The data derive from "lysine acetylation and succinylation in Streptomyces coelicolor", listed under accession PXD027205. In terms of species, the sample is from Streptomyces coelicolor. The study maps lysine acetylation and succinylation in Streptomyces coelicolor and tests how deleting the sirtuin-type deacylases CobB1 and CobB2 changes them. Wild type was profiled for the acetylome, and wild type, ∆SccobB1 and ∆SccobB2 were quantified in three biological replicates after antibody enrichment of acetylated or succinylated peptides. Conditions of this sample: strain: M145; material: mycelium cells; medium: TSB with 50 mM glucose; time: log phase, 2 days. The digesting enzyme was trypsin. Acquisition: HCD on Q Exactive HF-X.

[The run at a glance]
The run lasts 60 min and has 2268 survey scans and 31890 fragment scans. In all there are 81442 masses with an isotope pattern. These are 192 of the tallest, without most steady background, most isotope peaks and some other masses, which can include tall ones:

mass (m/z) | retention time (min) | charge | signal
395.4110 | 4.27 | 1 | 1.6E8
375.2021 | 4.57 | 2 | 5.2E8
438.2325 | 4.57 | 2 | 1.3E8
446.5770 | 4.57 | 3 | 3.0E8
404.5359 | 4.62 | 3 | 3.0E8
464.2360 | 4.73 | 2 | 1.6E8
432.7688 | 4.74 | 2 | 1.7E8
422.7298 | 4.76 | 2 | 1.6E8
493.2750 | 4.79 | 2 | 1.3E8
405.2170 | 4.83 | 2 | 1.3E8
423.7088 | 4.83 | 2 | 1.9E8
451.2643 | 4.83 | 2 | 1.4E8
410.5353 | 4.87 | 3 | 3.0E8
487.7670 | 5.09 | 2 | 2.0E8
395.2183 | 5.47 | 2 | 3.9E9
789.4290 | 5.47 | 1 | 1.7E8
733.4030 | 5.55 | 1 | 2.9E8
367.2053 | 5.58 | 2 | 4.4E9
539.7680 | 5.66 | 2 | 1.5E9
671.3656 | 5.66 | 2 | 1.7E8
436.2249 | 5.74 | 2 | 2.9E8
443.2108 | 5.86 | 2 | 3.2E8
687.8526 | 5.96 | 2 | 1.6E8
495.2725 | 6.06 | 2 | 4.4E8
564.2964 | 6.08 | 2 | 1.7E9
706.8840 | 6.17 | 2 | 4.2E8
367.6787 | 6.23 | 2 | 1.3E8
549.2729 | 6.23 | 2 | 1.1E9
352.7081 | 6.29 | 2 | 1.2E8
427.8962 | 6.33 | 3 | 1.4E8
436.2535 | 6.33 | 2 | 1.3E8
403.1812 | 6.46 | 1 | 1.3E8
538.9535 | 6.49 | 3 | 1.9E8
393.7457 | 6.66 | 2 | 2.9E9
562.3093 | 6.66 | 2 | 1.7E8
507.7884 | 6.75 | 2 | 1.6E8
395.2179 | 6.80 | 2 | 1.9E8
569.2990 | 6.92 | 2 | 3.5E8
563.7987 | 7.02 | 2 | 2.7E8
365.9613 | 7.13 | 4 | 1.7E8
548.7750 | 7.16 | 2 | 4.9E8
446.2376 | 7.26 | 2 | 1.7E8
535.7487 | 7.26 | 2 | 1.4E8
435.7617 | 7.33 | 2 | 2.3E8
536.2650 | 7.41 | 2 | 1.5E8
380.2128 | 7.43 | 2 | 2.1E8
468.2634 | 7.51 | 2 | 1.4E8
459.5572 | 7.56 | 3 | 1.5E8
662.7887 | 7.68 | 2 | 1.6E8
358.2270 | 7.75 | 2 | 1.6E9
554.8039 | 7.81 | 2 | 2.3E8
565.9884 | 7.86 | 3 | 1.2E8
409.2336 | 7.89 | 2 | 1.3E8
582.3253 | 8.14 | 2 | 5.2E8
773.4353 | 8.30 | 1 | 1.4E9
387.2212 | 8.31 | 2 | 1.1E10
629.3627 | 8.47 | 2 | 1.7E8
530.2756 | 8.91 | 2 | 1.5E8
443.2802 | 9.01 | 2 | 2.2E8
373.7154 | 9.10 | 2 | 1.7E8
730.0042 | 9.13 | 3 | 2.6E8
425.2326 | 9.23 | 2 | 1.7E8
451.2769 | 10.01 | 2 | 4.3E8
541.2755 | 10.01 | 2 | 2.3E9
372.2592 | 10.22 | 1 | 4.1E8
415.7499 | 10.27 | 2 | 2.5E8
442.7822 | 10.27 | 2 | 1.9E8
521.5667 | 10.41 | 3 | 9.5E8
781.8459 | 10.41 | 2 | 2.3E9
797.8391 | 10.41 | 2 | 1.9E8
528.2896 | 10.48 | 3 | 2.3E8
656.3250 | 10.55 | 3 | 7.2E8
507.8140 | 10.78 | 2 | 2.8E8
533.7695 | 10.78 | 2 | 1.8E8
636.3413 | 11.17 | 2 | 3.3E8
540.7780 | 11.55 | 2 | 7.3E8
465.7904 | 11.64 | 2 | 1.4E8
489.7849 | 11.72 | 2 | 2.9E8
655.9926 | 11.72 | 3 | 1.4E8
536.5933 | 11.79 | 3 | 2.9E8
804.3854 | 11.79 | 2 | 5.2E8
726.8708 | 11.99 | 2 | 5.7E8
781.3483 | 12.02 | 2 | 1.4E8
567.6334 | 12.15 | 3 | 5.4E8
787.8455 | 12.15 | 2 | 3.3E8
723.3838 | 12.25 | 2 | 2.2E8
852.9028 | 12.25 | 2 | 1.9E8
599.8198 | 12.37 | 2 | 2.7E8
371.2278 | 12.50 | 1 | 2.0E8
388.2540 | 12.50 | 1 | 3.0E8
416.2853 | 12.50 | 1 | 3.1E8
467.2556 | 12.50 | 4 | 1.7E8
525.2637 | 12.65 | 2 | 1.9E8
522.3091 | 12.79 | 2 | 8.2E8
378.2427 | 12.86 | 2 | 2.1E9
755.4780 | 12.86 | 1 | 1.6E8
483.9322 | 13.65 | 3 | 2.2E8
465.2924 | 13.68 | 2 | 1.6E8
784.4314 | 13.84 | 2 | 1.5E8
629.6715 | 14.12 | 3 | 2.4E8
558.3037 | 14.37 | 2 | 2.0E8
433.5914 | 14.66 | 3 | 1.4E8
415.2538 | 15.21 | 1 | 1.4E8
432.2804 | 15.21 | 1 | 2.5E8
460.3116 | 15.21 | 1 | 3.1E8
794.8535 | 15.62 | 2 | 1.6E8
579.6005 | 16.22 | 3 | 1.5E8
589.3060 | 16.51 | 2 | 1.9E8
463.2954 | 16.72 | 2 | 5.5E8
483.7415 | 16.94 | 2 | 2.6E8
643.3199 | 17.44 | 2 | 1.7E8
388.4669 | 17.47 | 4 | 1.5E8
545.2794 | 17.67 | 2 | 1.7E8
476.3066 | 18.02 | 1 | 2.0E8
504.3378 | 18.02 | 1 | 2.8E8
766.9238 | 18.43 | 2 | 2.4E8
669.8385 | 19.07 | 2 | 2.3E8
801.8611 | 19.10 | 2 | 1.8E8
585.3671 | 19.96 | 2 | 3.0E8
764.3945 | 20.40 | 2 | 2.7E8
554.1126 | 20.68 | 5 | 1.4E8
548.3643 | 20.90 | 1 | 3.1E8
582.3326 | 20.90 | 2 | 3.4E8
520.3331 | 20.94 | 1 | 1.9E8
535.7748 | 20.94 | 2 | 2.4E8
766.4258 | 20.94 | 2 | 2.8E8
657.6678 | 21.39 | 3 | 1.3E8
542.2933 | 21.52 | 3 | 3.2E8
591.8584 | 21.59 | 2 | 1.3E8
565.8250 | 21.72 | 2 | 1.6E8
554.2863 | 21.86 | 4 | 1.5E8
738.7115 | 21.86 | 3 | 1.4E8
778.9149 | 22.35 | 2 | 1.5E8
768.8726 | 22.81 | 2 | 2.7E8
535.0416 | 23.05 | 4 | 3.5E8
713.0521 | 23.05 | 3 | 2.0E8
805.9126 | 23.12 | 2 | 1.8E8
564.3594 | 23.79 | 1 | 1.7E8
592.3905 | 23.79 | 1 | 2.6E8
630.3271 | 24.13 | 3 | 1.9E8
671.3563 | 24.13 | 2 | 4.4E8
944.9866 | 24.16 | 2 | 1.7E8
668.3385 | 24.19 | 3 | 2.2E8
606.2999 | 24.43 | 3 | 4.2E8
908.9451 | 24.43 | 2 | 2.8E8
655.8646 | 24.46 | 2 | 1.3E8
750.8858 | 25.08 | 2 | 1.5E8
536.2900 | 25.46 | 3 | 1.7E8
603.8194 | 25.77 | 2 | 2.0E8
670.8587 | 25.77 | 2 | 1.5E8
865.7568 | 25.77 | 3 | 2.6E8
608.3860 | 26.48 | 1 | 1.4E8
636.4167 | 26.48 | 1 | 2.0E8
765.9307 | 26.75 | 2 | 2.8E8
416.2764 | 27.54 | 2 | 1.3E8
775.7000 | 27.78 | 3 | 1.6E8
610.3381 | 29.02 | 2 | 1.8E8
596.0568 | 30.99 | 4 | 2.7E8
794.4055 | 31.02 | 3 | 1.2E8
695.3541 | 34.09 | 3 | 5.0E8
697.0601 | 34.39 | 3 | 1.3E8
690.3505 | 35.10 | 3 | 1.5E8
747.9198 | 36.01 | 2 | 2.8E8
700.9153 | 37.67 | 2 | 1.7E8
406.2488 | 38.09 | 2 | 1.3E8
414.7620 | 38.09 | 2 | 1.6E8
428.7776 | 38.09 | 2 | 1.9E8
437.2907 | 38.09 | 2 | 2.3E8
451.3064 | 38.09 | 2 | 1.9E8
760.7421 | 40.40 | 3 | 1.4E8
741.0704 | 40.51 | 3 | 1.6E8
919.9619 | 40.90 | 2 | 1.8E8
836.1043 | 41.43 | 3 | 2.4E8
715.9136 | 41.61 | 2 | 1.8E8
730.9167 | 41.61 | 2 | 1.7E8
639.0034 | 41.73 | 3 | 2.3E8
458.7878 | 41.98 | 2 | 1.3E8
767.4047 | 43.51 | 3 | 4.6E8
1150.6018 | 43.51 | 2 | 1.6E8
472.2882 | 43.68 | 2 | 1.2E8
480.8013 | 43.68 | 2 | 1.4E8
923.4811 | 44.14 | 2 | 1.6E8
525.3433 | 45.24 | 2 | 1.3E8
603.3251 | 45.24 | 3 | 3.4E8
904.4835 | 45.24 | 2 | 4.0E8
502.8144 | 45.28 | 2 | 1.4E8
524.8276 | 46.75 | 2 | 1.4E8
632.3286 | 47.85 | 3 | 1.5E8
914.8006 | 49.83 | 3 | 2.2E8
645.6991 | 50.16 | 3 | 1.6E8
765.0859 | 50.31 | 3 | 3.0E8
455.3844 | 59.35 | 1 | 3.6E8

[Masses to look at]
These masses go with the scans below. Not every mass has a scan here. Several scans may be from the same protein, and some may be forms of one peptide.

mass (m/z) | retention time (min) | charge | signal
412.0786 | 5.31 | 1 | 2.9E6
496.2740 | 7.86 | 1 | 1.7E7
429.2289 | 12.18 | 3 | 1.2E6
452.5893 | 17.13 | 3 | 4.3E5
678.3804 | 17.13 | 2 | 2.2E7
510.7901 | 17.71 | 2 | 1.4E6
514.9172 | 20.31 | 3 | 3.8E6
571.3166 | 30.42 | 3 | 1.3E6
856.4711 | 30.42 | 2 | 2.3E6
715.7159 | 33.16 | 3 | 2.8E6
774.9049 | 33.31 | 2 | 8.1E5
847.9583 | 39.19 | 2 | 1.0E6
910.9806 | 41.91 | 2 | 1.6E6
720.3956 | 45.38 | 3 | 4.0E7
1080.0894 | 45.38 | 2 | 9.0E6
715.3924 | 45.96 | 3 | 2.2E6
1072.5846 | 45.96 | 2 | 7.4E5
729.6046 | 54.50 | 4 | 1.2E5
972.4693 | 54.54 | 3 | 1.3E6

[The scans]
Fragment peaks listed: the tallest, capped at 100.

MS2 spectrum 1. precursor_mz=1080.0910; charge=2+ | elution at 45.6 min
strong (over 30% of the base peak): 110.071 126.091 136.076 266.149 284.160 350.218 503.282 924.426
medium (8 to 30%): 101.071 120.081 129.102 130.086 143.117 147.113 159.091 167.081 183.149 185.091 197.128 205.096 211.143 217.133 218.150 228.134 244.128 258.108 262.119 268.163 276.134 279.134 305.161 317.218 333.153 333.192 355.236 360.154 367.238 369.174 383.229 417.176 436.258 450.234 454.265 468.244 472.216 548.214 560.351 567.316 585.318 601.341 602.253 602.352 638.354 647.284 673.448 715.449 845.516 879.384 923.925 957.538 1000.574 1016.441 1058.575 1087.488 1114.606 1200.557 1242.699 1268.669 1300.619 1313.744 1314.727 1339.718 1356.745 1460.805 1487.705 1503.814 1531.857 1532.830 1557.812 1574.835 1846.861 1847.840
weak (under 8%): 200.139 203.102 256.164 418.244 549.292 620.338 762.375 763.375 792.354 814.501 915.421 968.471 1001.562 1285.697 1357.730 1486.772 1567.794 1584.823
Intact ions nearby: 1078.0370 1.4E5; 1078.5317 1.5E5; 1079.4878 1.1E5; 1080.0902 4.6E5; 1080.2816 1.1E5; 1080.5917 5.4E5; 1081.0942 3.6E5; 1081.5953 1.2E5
Peak assignments: y(5) at 503.282, internal PSV-18 at 266.149, internal PSV at 284.160, internal PSVV at 383.229, y(11) at 1114.606, y(6) at 602.352, immonium F at 120.081, b(2)-18 at 185.091, y(10) at 1000.574, b(5)-18 at 468.244, y(1)-18 at 129.102, internal PSVVA at 454.265, y(1) at 147.113, y(2) at 218.150, y(1)-17 at 130.086, y(3) at 317.218, b(7)-18 at 638.354, y(13) at 1356.745, y(14) at 1503.814, b(6)-18 at 567.316, internal K[+43.0058]NGE at 472.216, y(12)-17 at 1268.669, b(15) at 1557.812, y(15) at 1574.835, y(13)-17 at 1339.718, b(6) at 585.318, b(4)-18 at 369.174, y(8) at 814.501, y(12) at 1285.697, y(11)-17^2 at 549.292, y(2)-18 at 200.139, b(2) at 203.102, y(14)-17 at 1486.772
Proposed peptide: TTPSVVAFAK[+43.0058]NGEVLVGEVAK
P(correct): 90%

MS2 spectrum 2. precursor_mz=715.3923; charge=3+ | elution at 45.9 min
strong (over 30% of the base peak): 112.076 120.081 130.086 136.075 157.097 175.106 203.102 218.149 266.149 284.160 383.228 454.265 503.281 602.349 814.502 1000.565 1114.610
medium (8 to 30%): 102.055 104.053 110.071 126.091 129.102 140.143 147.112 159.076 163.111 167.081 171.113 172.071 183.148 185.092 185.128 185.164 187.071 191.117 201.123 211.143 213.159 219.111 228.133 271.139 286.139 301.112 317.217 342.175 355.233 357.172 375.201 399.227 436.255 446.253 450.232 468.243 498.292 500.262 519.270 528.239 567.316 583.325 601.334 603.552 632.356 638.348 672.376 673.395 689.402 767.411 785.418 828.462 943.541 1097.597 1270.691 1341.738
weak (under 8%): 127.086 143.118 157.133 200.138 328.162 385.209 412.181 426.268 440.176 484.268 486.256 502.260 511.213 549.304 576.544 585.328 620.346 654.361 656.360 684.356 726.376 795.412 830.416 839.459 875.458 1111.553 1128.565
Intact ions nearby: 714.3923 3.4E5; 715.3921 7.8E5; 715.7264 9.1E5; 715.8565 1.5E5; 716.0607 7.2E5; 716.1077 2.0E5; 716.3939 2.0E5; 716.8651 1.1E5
Compared with scan 1, the neutral mass is about 15.01 Da lighter. The peaks in common include scan 1's y(1), y(2), y(3), y(5), y(6), y(8), y(10) and y(11). Moved by the same mass: that scan's y(12) to 1270.691, y(13) to 1341.738.
Peak assignments: y(5) at 503.281, y(6) at 602.349, y(8) at 814.502, y(1)-17 at 130.086, immonium F at 120.081, a(2) at 175.106, b(2) at 203.102, internal PSV-18 at 266.149, internal PSV at 284.160, y(10) at 1000.565, internal VG at 157.097, y(11) at 1114.610, internal PSVV at 383.228, y(2) at 218.149, internal PSVVA at 454.265, internal PSVVAF at 601.334, internal TPS at 286.139, internal AK[+27.9949] at 228.133, y(3) at 317.217, b(2)-18 at 185.092, y(1)-18 at 129.102, y(1) at 147.112, internal VL-28 at 185.164, internal K[+27.9949]N at 271.139, y(9) at 943.541, b(5)-18 at 468.243, internal NGE at 301.112, internal VL at 213.159, internal AF at 219.111, b(7)-18 at 638.348, immonium E at 102.055, internal GE at 187.071, internal FAK[+27.9949] at 375.201, internal AK[+27.9949]N at 342.175, b(6)-18 at 567.316, y(12) at 1270.691, y(13) at 1341.738, y(2)-17 at 201.123, internal AF-28 at 191.117, internal NG at 172.071, b(8)-18 at 785.418, internal VA at 171.113, internal GE-28 at 159.076, b(6) at 585.328, y(2)-18 at 200.138, internal TPSV at 385.209, internal VA-28 at 143.118, b(7) at 656.360, internal K[+27.9949]NG at 328.162, b(5) at 486.256
Proposed peptide: TTPSVVAFAK[+27.9949]NGEVLVGEVAK
P(correct): 90%

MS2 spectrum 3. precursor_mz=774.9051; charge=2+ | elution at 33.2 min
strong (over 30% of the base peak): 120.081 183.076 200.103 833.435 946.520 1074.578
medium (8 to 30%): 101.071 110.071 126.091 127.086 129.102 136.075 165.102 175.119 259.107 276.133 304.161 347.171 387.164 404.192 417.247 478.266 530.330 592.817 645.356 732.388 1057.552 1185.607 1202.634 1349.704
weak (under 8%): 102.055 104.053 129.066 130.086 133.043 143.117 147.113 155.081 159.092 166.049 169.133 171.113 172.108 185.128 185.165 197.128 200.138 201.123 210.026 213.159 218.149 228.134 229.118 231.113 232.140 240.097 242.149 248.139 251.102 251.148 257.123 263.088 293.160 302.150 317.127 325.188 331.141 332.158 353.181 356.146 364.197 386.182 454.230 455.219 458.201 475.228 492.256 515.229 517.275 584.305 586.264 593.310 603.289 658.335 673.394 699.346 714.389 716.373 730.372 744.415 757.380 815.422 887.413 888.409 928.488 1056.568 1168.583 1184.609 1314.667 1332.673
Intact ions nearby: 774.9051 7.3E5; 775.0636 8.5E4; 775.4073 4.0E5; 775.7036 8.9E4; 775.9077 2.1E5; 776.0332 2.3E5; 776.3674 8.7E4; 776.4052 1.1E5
Peak assignments: b(2) at 200.103, y(7) at 833.435, y(8) at 946.520, y(9) at 1074.578, immonium F at 120.081, b(2)-17 at 183.076, y(11) at 1349.704, y(1) at 175.119, y(6) at 732.388, internal QF at 276.133, y(4) at 530.330, y(10) at 1202.634, b(3) at 347.171, y(9)-17 at 1057.552, internal QFQ at 404.192, y(10)-17 at 1185.607, immonium Q at 101.071, y(10)-18^2 at 592.817, y(5) at 645.356, y(3) at 417.247, y(2) at 304.161, internal DL-28 at 201.123, y(9)-18 at 1056.568, b(4) at 475.228, a(2) at 172.108, internal QQ at 257.123, b(5) at 603.289, b(4)-17 at 458.201, y(10)-17^2 at 593.310, b(5)-17 at 586.264, internal DL at 229.118, b(6) at 716.373, y(11)-17 at 1332.673, y(7)-18 at 815.422, internal QL at 242.149, immonium E at 102.055, internal FQQL at 517.275, internal QF-28 at 248.139, b(6)-17 at 699.346
Proposed peptide: AQFQQLTSDLLER
P(correct): 99%

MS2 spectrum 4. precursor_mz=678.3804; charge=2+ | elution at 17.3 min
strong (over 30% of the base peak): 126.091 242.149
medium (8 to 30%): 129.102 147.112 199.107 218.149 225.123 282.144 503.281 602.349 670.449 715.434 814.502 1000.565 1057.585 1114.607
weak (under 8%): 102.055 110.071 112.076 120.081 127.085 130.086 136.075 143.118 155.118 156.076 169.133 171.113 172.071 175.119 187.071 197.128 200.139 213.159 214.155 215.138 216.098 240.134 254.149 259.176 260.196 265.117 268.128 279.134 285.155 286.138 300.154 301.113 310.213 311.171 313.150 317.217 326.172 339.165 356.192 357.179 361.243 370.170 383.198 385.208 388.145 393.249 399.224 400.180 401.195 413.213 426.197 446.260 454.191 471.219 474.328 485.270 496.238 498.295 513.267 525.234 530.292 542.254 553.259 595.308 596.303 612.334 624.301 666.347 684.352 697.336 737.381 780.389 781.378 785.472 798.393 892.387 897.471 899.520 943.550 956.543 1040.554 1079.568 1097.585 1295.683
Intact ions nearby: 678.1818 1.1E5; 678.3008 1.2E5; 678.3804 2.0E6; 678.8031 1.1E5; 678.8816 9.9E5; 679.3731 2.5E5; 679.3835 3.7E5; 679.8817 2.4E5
Compared with scan 2, this peptide measures about 788.41 Da lighter. The peaks in common include scan 2's y(2), y(3), y(5), y(6), y(8), y(9), y(10) and y(11).
Peak assignments: immonium K(ac)-17 at 126.091, b(2) at 242.149, y(11) at 1114.607, y(5) at 503.281, y(7) at 715.434, y(6) at 602.349, y(10) at 1000.565, y(8) at 814.502, b(2)-17 at 225.123, internal EVA-18 at 282.144, y(1)-18 at 129.102, y(1) at 147.112, y(2) at 218.149, y(3) at 317.217, internal GEV at 286.138, b(3) at 356.192, y(11)-17 at 1097.585, internal K[+42.0106]N at 285.155, internal NGE at 301.113, internal NGEV at 400.180, internal EVA at 300.154, y(9) at 943.550, internal VA at 171.113, y(1)-17 at 130.086, immonium E at 102.055, internal GEVL at 399.224, immonium K(ac) at 143.118, y(4) at 446.260, internal NG at 172.071, b(4) at 413.213, a(2) at 214.155, internal VL at 213.159, internal GEVA at 357.179, b(5)-17 at 525.234, internal GE at 187.071, b(6)-17 at 624.301, internal VGEV at 385.208, b(5) at 542.254, b(7)-17 at 737.381, internal GEV-18 at 268.128, internal K[+42.0106]NGE at 471.219, y(2)-18 at 200.139, b(3)-17 at 339.165, y(5)-18 at 485.270
Proposed peptide: AK[+42.0106]NGEVLVGEVAK
P(correct): 99%

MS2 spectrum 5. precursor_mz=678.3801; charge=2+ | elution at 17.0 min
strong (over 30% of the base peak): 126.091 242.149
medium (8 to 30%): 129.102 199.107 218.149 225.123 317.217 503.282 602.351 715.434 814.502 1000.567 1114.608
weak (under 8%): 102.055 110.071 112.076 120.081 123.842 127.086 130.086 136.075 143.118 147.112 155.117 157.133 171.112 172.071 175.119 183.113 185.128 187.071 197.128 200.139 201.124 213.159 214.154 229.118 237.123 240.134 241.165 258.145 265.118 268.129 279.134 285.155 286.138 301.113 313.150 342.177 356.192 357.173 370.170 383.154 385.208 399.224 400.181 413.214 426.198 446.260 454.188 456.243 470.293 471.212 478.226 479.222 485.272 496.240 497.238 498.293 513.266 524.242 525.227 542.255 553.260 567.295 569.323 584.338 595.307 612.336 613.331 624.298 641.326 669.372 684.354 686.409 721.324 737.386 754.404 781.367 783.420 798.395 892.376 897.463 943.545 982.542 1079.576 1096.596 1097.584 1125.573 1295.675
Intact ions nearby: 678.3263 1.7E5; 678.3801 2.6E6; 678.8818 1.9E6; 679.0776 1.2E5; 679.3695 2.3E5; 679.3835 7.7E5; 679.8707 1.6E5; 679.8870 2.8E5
The same precursor as scan 4 and at about the same time. The peaks in common include that scan's y(4), y(5), y(6), y(7), y(8), y(9), y(10) and y(11).
Peak assignments: immonium K(ac)-17 at 126.091, b(2) at 242.149, y(11) at 1114.608, y(5) at 503.282, y(7) at 715.434, y(6) at 602.351, y(10) at 1000.567, y(8) at 814.502, b(2)-17 at 225.123, y(2) at 218.149, y(1)-18 at 129.102, y(3) at 317.217, internal GEV at 286.138, b(3) at 356.192, y(1) at 147.112, internal K[+42.0106]N at 285.155, y(11)-17 at 1097.584, internal NGE at 301.113, internal NGEV at 400.181, internal VA at 171.112, y(9) at 943.545, internal GEVL at 399.224, b(4) at 413.214, y(4) at 446.260, immonium K(ac) at 143.118, internal NG at 172.071, y(1)-17 at 130.086, a(2) at 214.154, internal VGEV at 385.208, y(2)-18 at 200.139, b(5)-17 at 525.227, internal GEV-18 at 268.129, b(5) at 542.255, internal VL at 213.159, internal GE at 187.071, b(6)-17 at 624.298, y(2)-17 at 201.124, precursor-18^2 at 669.372, y(5)-18 at 485.272, internal EV at 229.118, immonium E at 102.055, a(6) at 613.331, b(5)-18 at 524.242, b(6) at 641.326, internal K[+42.0106]NG at 342.177, b(7)-17 at 737.386, b(7) at 754.404, y(6)-18 at 584.338, y(11)-18 at 1096.596
Proposed peptide: AK[+42.0106]NGEVLVGEVAK
P(correct): 99%

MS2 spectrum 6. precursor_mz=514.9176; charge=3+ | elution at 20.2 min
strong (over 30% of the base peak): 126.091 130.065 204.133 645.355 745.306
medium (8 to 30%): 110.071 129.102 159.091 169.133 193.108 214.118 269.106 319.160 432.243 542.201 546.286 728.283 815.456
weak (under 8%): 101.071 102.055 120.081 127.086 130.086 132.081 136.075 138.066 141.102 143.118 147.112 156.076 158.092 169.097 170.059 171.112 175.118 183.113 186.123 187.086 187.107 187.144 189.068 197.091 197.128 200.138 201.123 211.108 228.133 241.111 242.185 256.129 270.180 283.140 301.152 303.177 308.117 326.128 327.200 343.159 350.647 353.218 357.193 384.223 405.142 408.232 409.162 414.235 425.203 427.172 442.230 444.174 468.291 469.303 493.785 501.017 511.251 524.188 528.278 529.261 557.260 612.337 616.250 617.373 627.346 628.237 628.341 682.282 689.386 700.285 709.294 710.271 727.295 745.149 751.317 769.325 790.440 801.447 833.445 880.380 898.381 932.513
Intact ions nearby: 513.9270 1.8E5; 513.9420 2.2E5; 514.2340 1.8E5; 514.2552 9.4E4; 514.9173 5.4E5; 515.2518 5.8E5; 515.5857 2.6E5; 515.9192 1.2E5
Peak assignments: immonium K(ac)-17 at 126.091, y(6) at 645.355, y(2) at 204.133, y(5) at 546.286, immonium W at 159.091, b(5) at 542.201, b(2) at 269.106, immonium H at 110.071, y(3) at 319.160, y(1)-18 at 129.102, internal VN at 214.118, y(4) at 432.243, b(6) at 728.283, y(7) at 815.456, internal NL at 228.133, y(1) at 147.112, b(7) at 898.381, y(5)-17 at 529.261, y(2)-18 at 186.123, internal NL-28 at 200.138, a(6) at 700.285, internal K[+42.0106]V-28 at 242.185, immonium K(ac) at 143.118, a(2) at 241.111, y(1)-17 at 130.086, b(5)-18 at 524.188, internal VNLD at 442.230, y(3)-18 at 301.152, b(4)-18 at 409.162, internal NLD at 343.159, internal MGTD at 405.142, b(3)-18 at 308.117, b(3) at 326.128, b(4) at 427.172, b(6)-18 at 710.271, internal K[+42.0106]VN at 384.223, y(4)-18 at 414.235, internal K[+42.0106]V at 270.180, y(2)-17 at 187.107, internal VNL at 327.200, y(5)-18 at 528.278, y(6)-18 at 627.346, b(7)-18 at 880.380, internal WK[+42.0106] at 357.193, y(7)^2 at 408.232, internal MG at 189.068
Proposed peptide: HMGTDWK[+42.0106]VNLDGK
P(correct): 99%

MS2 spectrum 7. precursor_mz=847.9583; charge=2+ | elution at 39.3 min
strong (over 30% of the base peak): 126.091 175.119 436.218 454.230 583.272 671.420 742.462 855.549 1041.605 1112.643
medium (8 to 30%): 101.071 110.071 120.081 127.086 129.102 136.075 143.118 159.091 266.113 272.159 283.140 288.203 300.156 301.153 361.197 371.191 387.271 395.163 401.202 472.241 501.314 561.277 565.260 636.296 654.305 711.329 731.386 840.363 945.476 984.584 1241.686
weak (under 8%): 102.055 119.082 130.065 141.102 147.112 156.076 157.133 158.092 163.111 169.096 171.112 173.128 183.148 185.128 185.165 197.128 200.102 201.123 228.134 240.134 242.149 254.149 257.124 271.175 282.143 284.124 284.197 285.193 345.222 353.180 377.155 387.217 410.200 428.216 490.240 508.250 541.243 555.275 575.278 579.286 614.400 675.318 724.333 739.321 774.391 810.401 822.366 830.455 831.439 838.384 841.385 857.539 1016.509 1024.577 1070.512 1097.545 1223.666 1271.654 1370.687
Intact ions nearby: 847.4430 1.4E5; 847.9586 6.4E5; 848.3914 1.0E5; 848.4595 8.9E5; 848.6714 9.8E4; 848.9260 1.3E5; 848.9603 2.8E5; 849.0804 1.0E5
Peak assignments: immonium K(ac)-17 at 126.091, y(10) at 1041.605, y(7) at 742.462, y(11) at 1112.643, b(4)-18 at 436.218, y(6) at 671.420, b(5) at 583.272, b(4) at 454.230, y(8) at 855.549, y(1) at 175.119, y(4) at 501.314, y(12) at 1241.686, internal TK[+42.0106]E at 401.202, b(6) at 654.305, internal K[+42.0106]E at 300.156, internal TK[+42.0106] at 272.159, y(2) at 288.203, y(9) at 984.584, b(7) at 711.329, internal K[+42.0106]EA at 371.191, internal ATK[+42.0106]E at 472.241, immonium Q at 101.071, b(6)-18 at 636.296, immonium K(ac) at 143.118, b(5)-18 at 565.260, b(3)-18 at 266.113, y(3) at 387.271, internal TK[+42.0106]-18 at 254.149, internal GL at 171.112, y(5) at 614.400, internal K[+42.0106]E-18 at 282.143, internal LN at 228.134, b(3) at 284.124, internal IAG at 242.149, a(5) at 555.275, internal K[+42.0106]EA-18 at 353.180, y(12)-18 at 1223.666, internal IA at 185.128, b(8)-18 at 822.366, y(10)-17 at 1024.577, internal K[+42.0106]EAG at 428.216, immonium E at 102.055, y(2)-17 at 271.175, internal IA-28 at 157.133, y(1)-17 at 158.092
Proposed peptide: [-17.0265]-QATK[+42.0106]EAGEIAGLNVLR
P(correct): 99%

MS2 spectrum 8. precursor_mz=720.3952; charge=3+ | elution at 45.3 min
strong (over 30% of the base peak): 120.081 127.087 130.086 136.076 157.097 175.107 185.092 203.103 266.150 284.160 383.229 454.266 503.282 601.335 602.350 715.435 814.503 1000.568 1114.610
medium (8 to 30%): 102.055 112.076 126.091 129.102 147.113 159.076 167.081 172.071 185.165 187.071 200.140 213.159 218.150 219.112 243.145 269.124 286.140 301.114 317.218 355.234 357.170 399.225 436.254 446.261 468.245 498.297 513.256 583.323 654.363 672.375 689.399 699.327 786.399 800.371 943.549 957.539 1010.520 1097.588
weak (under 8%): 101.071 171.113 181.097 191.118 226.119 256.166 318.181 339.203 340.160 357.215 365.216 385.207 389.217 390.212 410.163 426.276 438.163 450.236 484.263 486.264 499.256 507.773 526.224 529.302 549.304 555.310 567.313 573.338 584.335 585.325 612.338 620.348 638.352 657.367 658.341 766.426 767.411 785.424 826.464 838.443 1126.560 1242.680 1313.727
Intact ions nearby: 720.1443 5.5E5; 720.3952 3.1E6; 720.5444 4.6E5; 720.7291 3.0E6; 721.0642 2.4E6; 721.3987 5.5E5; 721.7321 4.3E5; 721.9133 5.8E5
Peak assignments: y(7) at 715.435, y(5) at 503.282, y(6) at 602.350, a(2) at 175.107, y(1)-17 at 130.086, y(8) at 814.503, b(2) at 203.103, internal PSV-18 at 266.150, internal PSV at 284.160, y(11) at 1114.610, y(10) at 1000.568, internal PSVV at 383.229, immonium F at 120.081, internal VG at 157.097, internal PSVVAF at 601.335, internal PSVVA at 454.266, b(2)-18 at 185.092, y(2) at 218.150, y(1)-18 at 129.102, internal TPS at 286.140, y(3) at 317.218, y(1) at 147.113, y(9) at 943.549, internal NGE at 301.114, b(5)-18 at 468.245, internal VL-28 at 185.165, immonium E at 102.055, internal VL at 213.159, immonium K(ac)-17 at 126.091, internal AF at 219.112, internal GEVL at 399.225, y(11)-17 at 1097.588, y(4) at 446.261, internal NG at 172.071, internal GE-28 at 159.076, internal GE at 187.071, y(2)-18 at 200.140, b(7)-18 at 638.352, internal AF-28 at 191.118, b(6)-18 at 567.313, y(18)^3 at 620.348, internal TPSV at 385.207, internal VAF at 318.181, internal VA at 171.113, b(8)-18 at 785.424, b(6) at 585.325, internal SVVA at 357.215, internal FAK[+42.0106] at 389.217, y(6)-18 at 584.335
Proposed peptide: TTPSVVAFAK[+42.0106]NGEVLVGEVAK isolated at M+1
P(correct): 98%

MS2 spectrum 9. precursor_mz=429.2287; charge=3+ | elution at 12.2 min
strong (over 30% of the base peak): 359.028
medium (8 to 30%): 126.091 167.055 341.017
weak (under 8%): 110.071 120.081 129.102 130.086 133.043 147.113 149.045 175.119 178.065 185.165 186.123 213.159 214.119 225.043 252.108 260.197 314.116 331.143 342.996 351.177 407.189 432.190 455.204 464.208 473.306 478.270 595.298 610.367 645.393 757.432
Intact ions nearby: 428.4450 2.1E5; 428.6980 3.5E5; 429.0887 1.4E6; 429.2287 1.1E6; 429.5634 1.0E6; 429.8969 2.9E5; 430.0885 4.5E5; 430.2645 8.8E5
Peak assignments: immonium K(ac)-17 at 126.091, immonium H at 110.071, y(1)-18 at 129.102, y(1)-17 at 130.086, y(1) at 147.113, b(7)^2 at 464.208, immonium F at 120.081, b(3) at 432.190, a(1) at 133.043, y(5) at 610.367, b(2) at 331.143, b(6)^2 at 407.189, internal PFHNV at 595.298, b(2)-17 at 314.116, y(2) at 260.197, y(6) at 757.432, y(4) at 473.306, b(7)-18^2 at 455.204, y(8)^2 at 478.270, internal HNV at 351.177
Proposed peptide: C[+57.0215]K[+42.0106]TPFHNVIK
P(correct): 98%

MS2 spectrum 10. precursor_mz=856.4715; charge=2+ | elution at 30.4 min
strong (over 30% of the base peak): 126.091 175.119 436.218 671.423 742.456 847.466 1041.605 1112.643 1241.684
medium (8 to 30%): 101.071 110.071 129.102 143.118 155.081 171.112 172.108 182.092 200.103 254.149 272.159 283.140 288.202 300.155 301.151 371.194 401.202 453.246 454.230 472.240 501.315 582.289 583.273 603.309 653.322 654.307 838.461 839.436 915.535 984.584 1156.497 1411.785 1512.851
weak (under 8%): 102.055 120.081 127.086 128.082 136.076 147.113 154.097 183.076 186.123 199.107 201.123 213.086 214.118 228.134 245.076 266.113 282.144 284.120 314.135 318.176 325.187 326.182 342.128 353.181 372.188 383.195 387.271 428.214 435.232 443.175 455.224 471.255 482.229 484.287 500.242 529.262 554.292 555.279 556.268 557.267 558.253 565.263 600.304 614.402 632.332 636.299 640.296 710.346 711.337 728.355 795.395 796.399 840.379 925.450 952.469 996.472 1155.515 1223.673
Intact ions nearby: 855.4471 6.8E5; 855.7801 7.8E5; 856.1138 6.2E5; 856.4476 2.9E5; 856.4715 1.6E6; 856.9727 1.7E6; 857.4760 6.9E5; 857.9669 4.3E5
Compared with scan 7, this peptide measures about 17.03 Da heavier. Recurring here: that scan's y(4), y(5), y(6), y(7), y(9), y(10), y(11) and y(12). Moved by the same mass: scan 7's b(3) to 301.151, b(4) to 471.255, b(5) to 600.304, b(7) to 728.355.
Peak assignments: immonium K(ac)-17 at 126.091, y(10) at 1041.605, y(11) at 1112.643, precursor-18^2 at 847.466, y(7) at 742.456, y(12) at 1241.684, y(1) at 175.119, y(6) at 671.423, internal TK[+42.0106] at 272.159, b(3)-18 at 283.140, b(4)-17 at 454.230, b(5)-17 at 583.273, b(2) at 200.103, internal TK[+42.0106]E at 401.202, internal K[+42.0106]E at 300.155, b(3) at 301.151, y(4) at 501.315, y(2) at 288.202, a(2) at 172.108, y(9) at 984.584, b(4)-18 at 453.246, b(5)-18 at 582.289, b(2)-18 at 182.092, internal K[+42.0106]EA at 371.194, b(6)-18 at 653.322, y(13) at 1411.785, b(6)-17 at 654.307, a(1) at 101.071, y(14) at 1512.851, internal ATK[+42.0106]E at 472.240, internal TK[+42.0106]-18 at 254.149, internal GL at 171.112, immonium K(ac) at 143.118, b(3)-17 at 284.120, y(3) at 387.271, b(5) at 600.304, b(7)-17 at 711.337, b(2)-17 at 183.076, y(5) at 614.402, internal K[+42.0106]E-18 at 282.144, y(12)-18 at 1223.673, immonium E at 102.055, b(4) at 471.255, b(8)-17 at 840.379, internal NV-28 at 186.123, internal LN at 228.134, internal K[+42.0106]EA-18 at 353.181, b(7)-18 at 710.346, y(4)-17 at 484.287, internal NV at 214.118, internal K[+42.0106]EAG at 428.214, b(7) at 728.355, b(9)-18 at 952.469, internal TK[+42.0106]E-18 at 383.195
Proposed peptide: QATK[+42.0106]EAGEIAGLNVLR
P(correct): 99%

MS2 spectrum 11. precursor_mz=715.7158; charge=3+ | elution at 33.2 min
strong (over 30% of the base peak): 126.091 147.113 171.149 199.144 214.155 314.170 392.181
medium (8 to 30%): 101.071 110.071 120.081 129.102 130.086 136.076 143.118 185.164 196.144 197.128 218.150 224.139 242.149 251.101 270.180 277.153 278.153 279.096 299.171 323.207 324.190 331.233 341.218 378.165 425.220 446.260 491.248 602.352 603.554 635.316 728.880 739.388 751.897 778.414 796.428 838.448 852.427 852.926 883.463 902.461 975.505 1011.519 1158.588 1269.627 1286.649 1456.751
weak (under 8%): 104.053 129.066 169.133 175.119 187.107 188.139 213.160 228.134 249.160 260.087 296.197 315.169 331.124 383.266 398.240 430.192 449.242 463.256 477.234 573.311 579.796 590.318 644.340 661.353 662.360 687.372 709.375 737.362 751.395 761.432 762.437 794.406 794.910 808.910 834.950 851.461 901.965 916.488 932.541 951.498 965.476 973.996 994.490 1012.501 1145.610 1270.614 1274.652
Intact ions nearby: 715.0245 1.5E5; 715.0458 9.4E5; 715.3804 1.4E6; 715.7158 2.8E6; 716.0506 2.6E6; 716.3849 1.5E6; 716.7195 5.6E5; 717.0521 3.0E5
Peak assignments: a(2) at 171.149, immonium K(ac)-17 at 126.091, b(2) at 199.144, b(3) at 314.170, internal DYL at 392.181, y(1) at 147.113, internal DY at 279.096, y(13)^2 at 728.880, immonium F at 120.081, y(1)-18 at 129.102, y(11) at 1158.588, immonium Y at 136.076, y(9) at 883.463, immonium H at 110.071, internal VDYL at 491.248, y(1)-17 at 130.086, internal VK[+42.0106] at 270.180, internal K[+42.0106]Q at 299.171, y(14)^2 at 778.414, y(6) at 602.352, internal DY-28 at 251.101, y(2) at 218.150, y(3) at 331.233, y(8) at 796.428, y(12) at 1286.649, internal VDY at 378.165, y(4) at 446.260, y(12)-17^2 at 635.316, y(13) at 1456.751, y(12)-17 at 1269.627, y(10) at 1011.519, internal YL at 277.153, internal LV-28 at 185.164, immonium K(ac) at 143.118, immonium Q at 101.071, y(10)-17 at 994.490, y(15)^2 at 834.950, a(4) at 449.242, b(5) at 590.318, internal LVK[+42.0106] at 383.266, internal VK[+42.0106]Q at 398.240, y(16)^2 at 916.488, internal YL-28 at 249.160, internal LV at 213.160, y(17)^2 at 973.996, b(4) at 477.234, y(11)^2 at 579.796
Proposed peptide: VVDYLVK[+42.0106]QFQSGHGVDLAK
P(correct): 99%

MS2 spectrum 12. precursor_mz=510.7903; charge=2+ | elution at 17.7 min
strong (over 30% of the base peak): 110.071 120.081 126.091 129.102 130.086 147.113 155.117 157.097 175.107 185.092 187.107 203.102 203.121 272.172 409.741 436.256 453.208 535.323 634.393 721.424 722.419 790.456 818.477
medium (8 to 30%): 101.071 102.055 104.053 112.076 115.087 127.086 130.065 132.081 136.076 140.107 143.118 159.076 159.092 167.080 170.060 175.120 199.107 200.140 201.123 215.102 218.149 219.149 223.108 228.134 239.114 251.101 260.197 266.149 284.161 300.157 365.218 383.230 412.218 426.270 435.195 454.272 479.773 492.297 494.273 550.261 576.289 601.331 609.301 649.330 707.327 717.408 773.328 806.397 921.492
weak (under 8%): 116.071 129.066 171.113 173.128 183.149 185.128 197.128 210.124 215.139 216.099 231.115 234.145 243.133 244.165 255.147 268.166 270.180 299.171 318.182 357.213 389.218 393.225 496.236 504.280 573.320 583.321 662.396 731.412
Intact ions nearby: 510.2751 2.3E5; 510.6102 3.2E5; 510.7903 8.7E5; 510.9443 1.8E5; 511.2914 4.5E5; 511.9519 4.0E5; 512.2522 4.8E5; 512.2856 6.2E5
Relative to scan 2, the neutral mass is about 1123.59 Da lighter. Recurring here: that scan's b(2), y(1) and y(2).
Peak assignments: y(1)-17 at 130.086, y(8)^2 at 409.741, y(7) at 721.424, a(2) at 175.107, immonium F at 120.081, y(8) at 818.477, y(1)-18 at 129.102, y(1) at 147.113, b(2) at 203.102, b(2)-18 at 185.092, y(6) at 634.393, y(4) at 436.256, y(5) at 535.323, y(3) at 365.218, internal PSV-18 at 266.149, internal PSV at 284.161, y(2) at 218.149, internal PSVV at 383.230, internal PSVVAF at 601.331, y(2)-17 at 201.123, b(3) at 300.157, y(2)-18 at 200.140, internal VAFA at 389.218, internal SVVA at 357.213, internal VAF at 318.182, internal VVA at 270.180, y(5)^2 at 268.166
Proposed peptide: TTPSVVAFAK
P(correct): 99%

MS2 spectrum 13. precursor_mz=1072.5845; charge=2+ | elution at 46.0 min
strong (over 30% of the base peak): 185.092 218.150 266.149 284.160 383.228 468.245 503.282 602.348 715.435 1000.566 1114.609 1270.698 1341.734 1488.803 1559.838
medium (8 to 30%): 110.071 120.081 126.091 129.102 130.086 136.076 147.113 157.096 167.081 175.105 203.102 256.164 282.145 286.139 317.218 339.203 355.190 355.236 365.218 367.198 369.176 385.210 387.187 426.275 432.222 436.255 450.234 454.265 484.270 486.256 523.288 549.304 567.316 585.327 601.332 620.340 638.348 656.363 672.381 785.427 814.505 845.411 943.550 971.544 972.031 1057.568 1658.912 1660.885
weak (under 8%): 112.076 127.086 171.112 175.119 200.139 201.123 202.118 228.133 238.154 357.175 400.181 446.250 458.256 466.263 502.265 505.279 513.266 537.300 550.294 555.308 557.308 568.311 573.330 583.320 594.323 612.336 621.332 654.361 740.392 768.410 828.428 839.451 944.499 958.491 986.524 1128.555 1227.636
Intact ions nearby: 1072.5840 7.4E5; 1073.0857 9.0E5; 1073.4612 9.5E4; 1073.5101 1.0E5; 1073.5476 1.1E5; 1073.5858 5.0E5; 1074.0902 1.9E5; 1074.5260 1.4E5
The same neutral mass as scan 2, at another charge and at about the same time. The peaks in common include scan 2's y(5), y(6), y(8), y(9), y(10), y(11), y(12) and y(13).
Peak assignments: y(5) at 503.282, internal PSV-18 at 266.149, internal PSV at 284.160, internal PSVV at 383.228, y(13) at 1341.734, y(6) at 602.348, y(15) at 1559.838, b(2)-18 at 185.092, y(14) at 1488.803, y(11) at 1114.609, y(7) at 715.435, y(12) at 1270.698, y(10) at 1000.566, y(2) at 218.150, b(5)-18 at 468.245, internal PSVVA at 454.265, y(16) at 1658.912, y(3) at 317.218, b(6)-18 at 567.316, b(7)-18 at 638.348, y(8) at 814.505, y(1)-18 at 129.102, immonium F at 120.081, b(4)-18 at 369.176, y(1) at 147.113, b(2) at 203.102, internal TPS at 286.139, internal PSVVAF at 601.332, b(5) at 486.256, y(1)-17 at 130.086, b(6) at 585.327, internal VG at 157.096, y(19)^2 at 971.544, b(7) at 656.363, b(3)-18 at 282.145, y(9) at 943.550, internal TPSV at 385.210, b(4) at 387.187, y(2)-18 at 200.139, y(2)-17 at 201.123, internal VA at 171.112, internal AK[+27.9949] at 228.133, internal NGEV at 400.181, internal GEVA at 357.175
Proposed peptide: TTPSVVAFAK[+27.9949]NGEVLVGEVAK
P(correct): 90%

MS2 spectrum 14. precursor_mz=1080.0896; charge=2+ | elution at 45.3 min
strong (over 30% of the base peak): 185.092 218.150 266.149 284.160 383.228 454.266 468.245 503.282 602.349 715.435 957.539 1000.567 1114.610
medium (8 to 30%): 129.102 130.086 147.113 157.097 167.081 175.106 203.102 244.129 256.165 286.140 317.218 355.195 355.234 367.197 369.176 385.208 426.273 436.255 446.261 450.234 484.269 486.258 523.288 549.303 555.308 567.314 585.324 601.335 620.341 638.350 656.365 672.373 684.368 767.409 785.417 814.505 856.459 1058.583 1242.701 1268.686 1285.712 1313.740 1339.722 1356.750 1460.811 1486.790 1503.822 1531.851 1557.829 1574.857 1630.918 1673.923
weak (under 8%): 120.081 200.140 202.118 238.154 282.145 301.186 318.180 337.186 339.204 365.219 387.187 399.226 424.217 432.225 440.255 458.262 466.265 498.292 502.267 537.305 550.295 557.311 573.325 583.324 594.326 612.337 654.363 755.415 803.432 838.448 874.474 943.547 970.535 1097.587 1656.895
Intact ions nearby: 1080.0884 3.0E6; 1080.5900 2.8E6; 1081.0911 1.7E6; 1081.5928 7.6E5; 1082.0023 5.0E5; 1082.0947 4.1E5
Same precursor as scan 1 and at about the same time. The peaks in common include that scan's y(6), y(8), y(10), y(11), y(12), y(13), y(14) and y(15).
Peak assignments: y(5) at 503.282, internal PSV-18 at 266.149, internal PSV at 284.160, internal PSVV at 383.228, y(11) at 1114.610, y(7) at 715.435, y(6) at 602.349, b(5)-18 at 468.245, b(2)-18 at 185.092, internal PSVVA at 454.266, y(10) at 1000.567, y(2) at 218.150, y(3) at 317.218, b(7)-18 at 638.350, b(6)-18 at 567.314, y(8) at 814.505, y(13) at 1356.750, y(13)-17 at 1339.722, internal PSVVAF at 601.335, y(15) at 1574.857, b(4)-18 at 369.176, y(14) at 1503.822, y(12) at 1285.712, b(2) at 203.102, b(5) at 486.258, b(15) at 1557.829, y(14)-17 at 1486.790, internal TPS at 286.140, y(12)-17 at 1268.686, y(1) at 147.113, b(6) at 585.324, b(8)-18 at 785.417, y(1)-18 at 129.102, y(1)-17 at 130.086, b(10)^2 at 523.288, a(2) at 175.106, internal VG at 157.097, b(7) at 656.365, y(4) at 446.261, b(9)-18 at 856.459, internal TPSV at 385.208, y(16) at 1673.923, immonium F at 120.081, b(16) at 1656.895, y(9) at 943.547, b(4) at 387.187, b(3)-18 at 282.145, internal GEVL at 399.226, y(11)-17 at 1097.587, a(5) at 458.262, b(8) at 803.432, y(2)-18 at 200.140, internal VAF at 318.180, y(19)-17^2 at 970.535, b(9) at 874.474
Proposed peptide: TTPSVVAFAK[+43.0058]NGEVLVGEVAK
P(correct): 90%

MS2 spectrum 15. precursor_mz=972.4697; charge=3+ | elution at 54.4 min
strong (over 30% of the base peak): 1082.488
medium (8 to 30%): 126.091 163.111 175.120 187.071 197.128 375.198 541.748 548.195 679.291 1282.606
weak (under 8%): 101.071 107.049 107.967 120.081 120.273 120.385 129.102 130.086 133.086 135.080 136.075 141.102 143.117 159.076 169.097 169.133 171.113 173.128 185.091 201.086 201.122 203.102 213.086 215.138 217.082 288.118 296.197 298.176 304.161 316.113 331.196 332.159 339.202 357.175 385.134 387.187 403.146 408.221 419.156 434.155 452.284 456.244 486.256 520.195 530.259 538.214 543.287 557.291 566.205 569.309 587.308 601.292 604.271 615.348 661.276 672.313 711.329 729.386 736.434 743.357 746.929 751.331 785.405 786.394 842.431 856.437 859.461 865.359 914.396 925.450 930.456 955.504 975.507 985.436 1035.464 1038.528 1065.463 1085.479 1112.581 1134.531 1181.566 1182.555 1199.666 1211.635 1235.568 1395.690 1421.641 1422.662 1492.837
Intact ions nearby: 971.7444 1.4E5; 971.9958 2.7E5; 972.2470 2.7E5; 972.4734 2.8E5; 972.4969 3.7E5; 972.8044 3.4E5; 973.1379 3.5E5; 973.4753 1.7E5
Peak assignments: y(9) at 1082.488, y(9)^2 at 541.748, y(3) at 375.198, b(5)-18 at 548.195, b(2) at 187.071, y(11) at 1282.606, internal VP at 197.128, y(1) at 175.120, b(6) at 679.291, immonium K(ac)-17 at 126.091, b(3) at 316.113, internal PA at 169.097, y(6) at 751.331, y(7) at 914.396, immonium Y at 136.075, internal GEK[+42.0106] at 357.175, b(4)-18 at 385.134, y(10) at 1181.566, b(5) at 566.205, b(4) at 403.146, b(9) at 1035.464, a(3) at 288.118, y(8) at 985.436, immonium F at 120.081, internal PA-28 at 141.102, y(12) at 1395.690, a(2) at 159.076, b(13) at 1421.641, y(9)-17 at 1065.463, b(8) at 865.359, internal GEK[+42.0106]V at 456.244, internal VTDA at 387.187, b(6)-18 at 661.276, internal K[+42.0106]VTD at 486.256, internal PAY at 332.159, b(10) at 1134.531, internal ES at 217.082, internal TVP at 298.176, y(5) at 604.271, internal VT at 201.122, internal VP-28 at 169.133, y(2) at 304.161, b(13)^2 at 711.329, internal IT at 215.138, internal AE at 201.086, immonium K(ac) at 143.117, a(5) at 538.214, internal VT-28 at 173.128, internal LG at 171.113, b(11) at 1235.568
Proposed peptide: DAESYLGEK[+42.0106]VTDAVITVPAYFNDAER
P(correct): 99%

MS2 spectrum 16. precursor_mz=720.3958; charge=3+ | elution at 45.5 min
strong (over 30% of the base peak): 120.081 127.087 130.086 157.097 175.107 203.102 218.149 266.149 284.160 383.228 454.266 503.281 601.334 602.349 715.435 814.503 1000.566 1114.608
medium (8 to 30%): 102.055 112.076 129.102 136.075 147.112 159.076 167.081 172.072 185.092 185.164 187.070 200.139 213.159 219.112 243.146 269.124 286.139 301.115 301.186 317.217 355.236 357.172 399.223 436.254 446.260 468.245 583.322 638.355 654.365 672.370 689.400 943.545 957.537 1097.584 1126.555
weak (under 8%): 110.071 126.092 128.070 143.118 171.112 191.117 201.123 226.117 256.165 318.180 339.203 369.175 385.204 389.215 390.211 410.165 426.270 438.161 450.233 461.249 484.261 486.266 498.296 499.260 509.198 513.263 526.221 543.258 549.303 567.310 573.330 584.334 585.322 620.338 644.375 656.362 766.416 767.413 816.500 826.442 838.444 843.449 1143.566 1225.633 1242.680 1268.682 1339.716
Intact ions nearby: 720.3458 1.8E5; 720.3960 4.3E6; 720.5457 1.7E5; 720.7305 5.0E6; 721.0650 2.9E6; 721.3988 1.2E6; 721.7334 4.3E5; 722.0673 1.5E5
Same neutral mass as scan 14, at another charge and at about the same time. The peaks in common include that scan's y(4), y(5), y(6), y(7), y(8), y(9), y(10) and y(11).
Peak assignments: y(7) at 715.435, y(6) at 602.349, y(5) at 503.281, a(2) at 175.107, y(1)-17 at 130.086, y(8) at 814.503, b(2) at 203.102, internal PSV at 284.160, y(10) at 1000.566, internal PSV-18 at 266.149, y(11) at 1114.608, internal VG at 157.097, internal PSVV at 383.228, immonium F at 120.081, internal PSVVAF at 601.334, y(2) at 218.149, internal PSVVA at 454.266, b(2)-18 at 185.092, internal TPS at 286.139, y(1)-18 at 129.102, y(3) at 317.217, y(1) at 147.112, y(9) at 943.545, internal NGE at 301.115, internal VL-28 at 185.164, y(11)-17 at 1097.584, internal VL at 213.159, b(5)-18 at 468.245, internal GEVL at 399.223, internal AF at 219.112, y(2)-18 at 200.139, internal GE-28 at 159.076, internal GE at 187.070, internal NG at 172.072, internal AK[+43.0058] at 243.146, immonium E at 102.055, y(4) at 446.260, b(7)-18 at 638.355, internal VA at 171.112, y(6)-18 at 584.334, y(12)-17 at 1268.682, internal VAF at 318.180, internal FAK[+43.0058] at 390.211, internal VAFA at 389.215, internal VA-28 at 143.118, internal AF-28 at 191.117, b(6)-18 at 567.310, b(6) at 585.322, internal TPSV at 385.204, b(4)-18 at 369.175, internal AFAK[+43.0058] at 461.249, y(13)-17 at 1339.716, y(2)-17 at 201.123, b(7) at 656.362
Proposed peptide: TTPSVVAFAK[+43.0058]NGEVLVGEVAK
P(correct): 90%

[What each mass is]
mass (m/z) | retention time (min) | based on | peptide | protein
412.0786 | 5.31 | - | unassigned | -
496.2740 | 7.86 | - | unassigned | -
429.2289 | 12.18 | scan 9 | C[+57.0215]K[+42.0106]TPFHNVIK | dnaK
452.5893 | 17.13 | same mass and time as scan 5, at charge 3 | AK[+42.0106]NGEVLVGEVAK | dnaK
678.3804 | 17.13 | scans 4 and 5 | AK[+42.0106]NGEVLVGEVAK | dnaK
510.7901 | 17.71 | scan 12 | TTPSVVAFAK | dnaK
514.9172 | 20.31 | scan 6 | HMGTDWK[+42.0106]VNLDGK | dnaK
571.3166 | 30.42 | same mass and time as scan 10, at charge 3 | QATK[+42.0106]EAGEIAGLNVLR | dnaK
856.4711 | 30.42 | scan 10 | QATK[+42.0106]EAGEIAGLNVLR | dnaK
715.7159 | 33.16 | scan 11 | VVDYLVK[+42.0106]QFQSGHGVDLAK | dnaK
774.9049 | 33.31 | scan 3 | AQFQQLTSDLLER | dnaK
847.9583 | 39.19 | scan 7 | [-17.0265]-QATK[+42.0106]EAGEIAGLNVLR | dnaK
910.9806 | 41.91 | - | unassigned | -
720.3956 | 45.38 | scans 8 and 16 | TTPSVVAFAK[+42.0106]NGEVLVGEVAK isolated at M+1 | dnaK
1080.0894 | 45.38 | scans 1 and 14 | TTPSVVAFAK[+43.0058]NGEVLVGEVAK | dnaK
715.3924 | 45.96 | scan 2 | TTPSVVAFAK[+27.9949]NGEVLVGEVAK | dnaK
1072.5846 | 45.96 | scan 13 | TTPSVVAFAK[+27.9949]NGEVLVGEVAK | dnaK
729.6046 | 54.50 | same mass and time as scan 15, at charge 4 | DAESYLGEK[+42.0106]VTDAVITVPAYFNDAER | dnaK
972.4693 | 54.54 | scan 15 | DAESYLGEK[+42.0106]VTDAVITVPAYFNDAER | dnaK

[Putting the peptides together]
- Scans 1, 2, 3, 4, 5, 6, 7, 8, 9, 10, 11, 12, 13, 14, 15 and 16: 9 peptides of Chaperone protein DnaK (dnaK, Q05558). These scans cover residues 35-55, 72-84, 102-143, 206-224 and 273-295 of its 618 residues.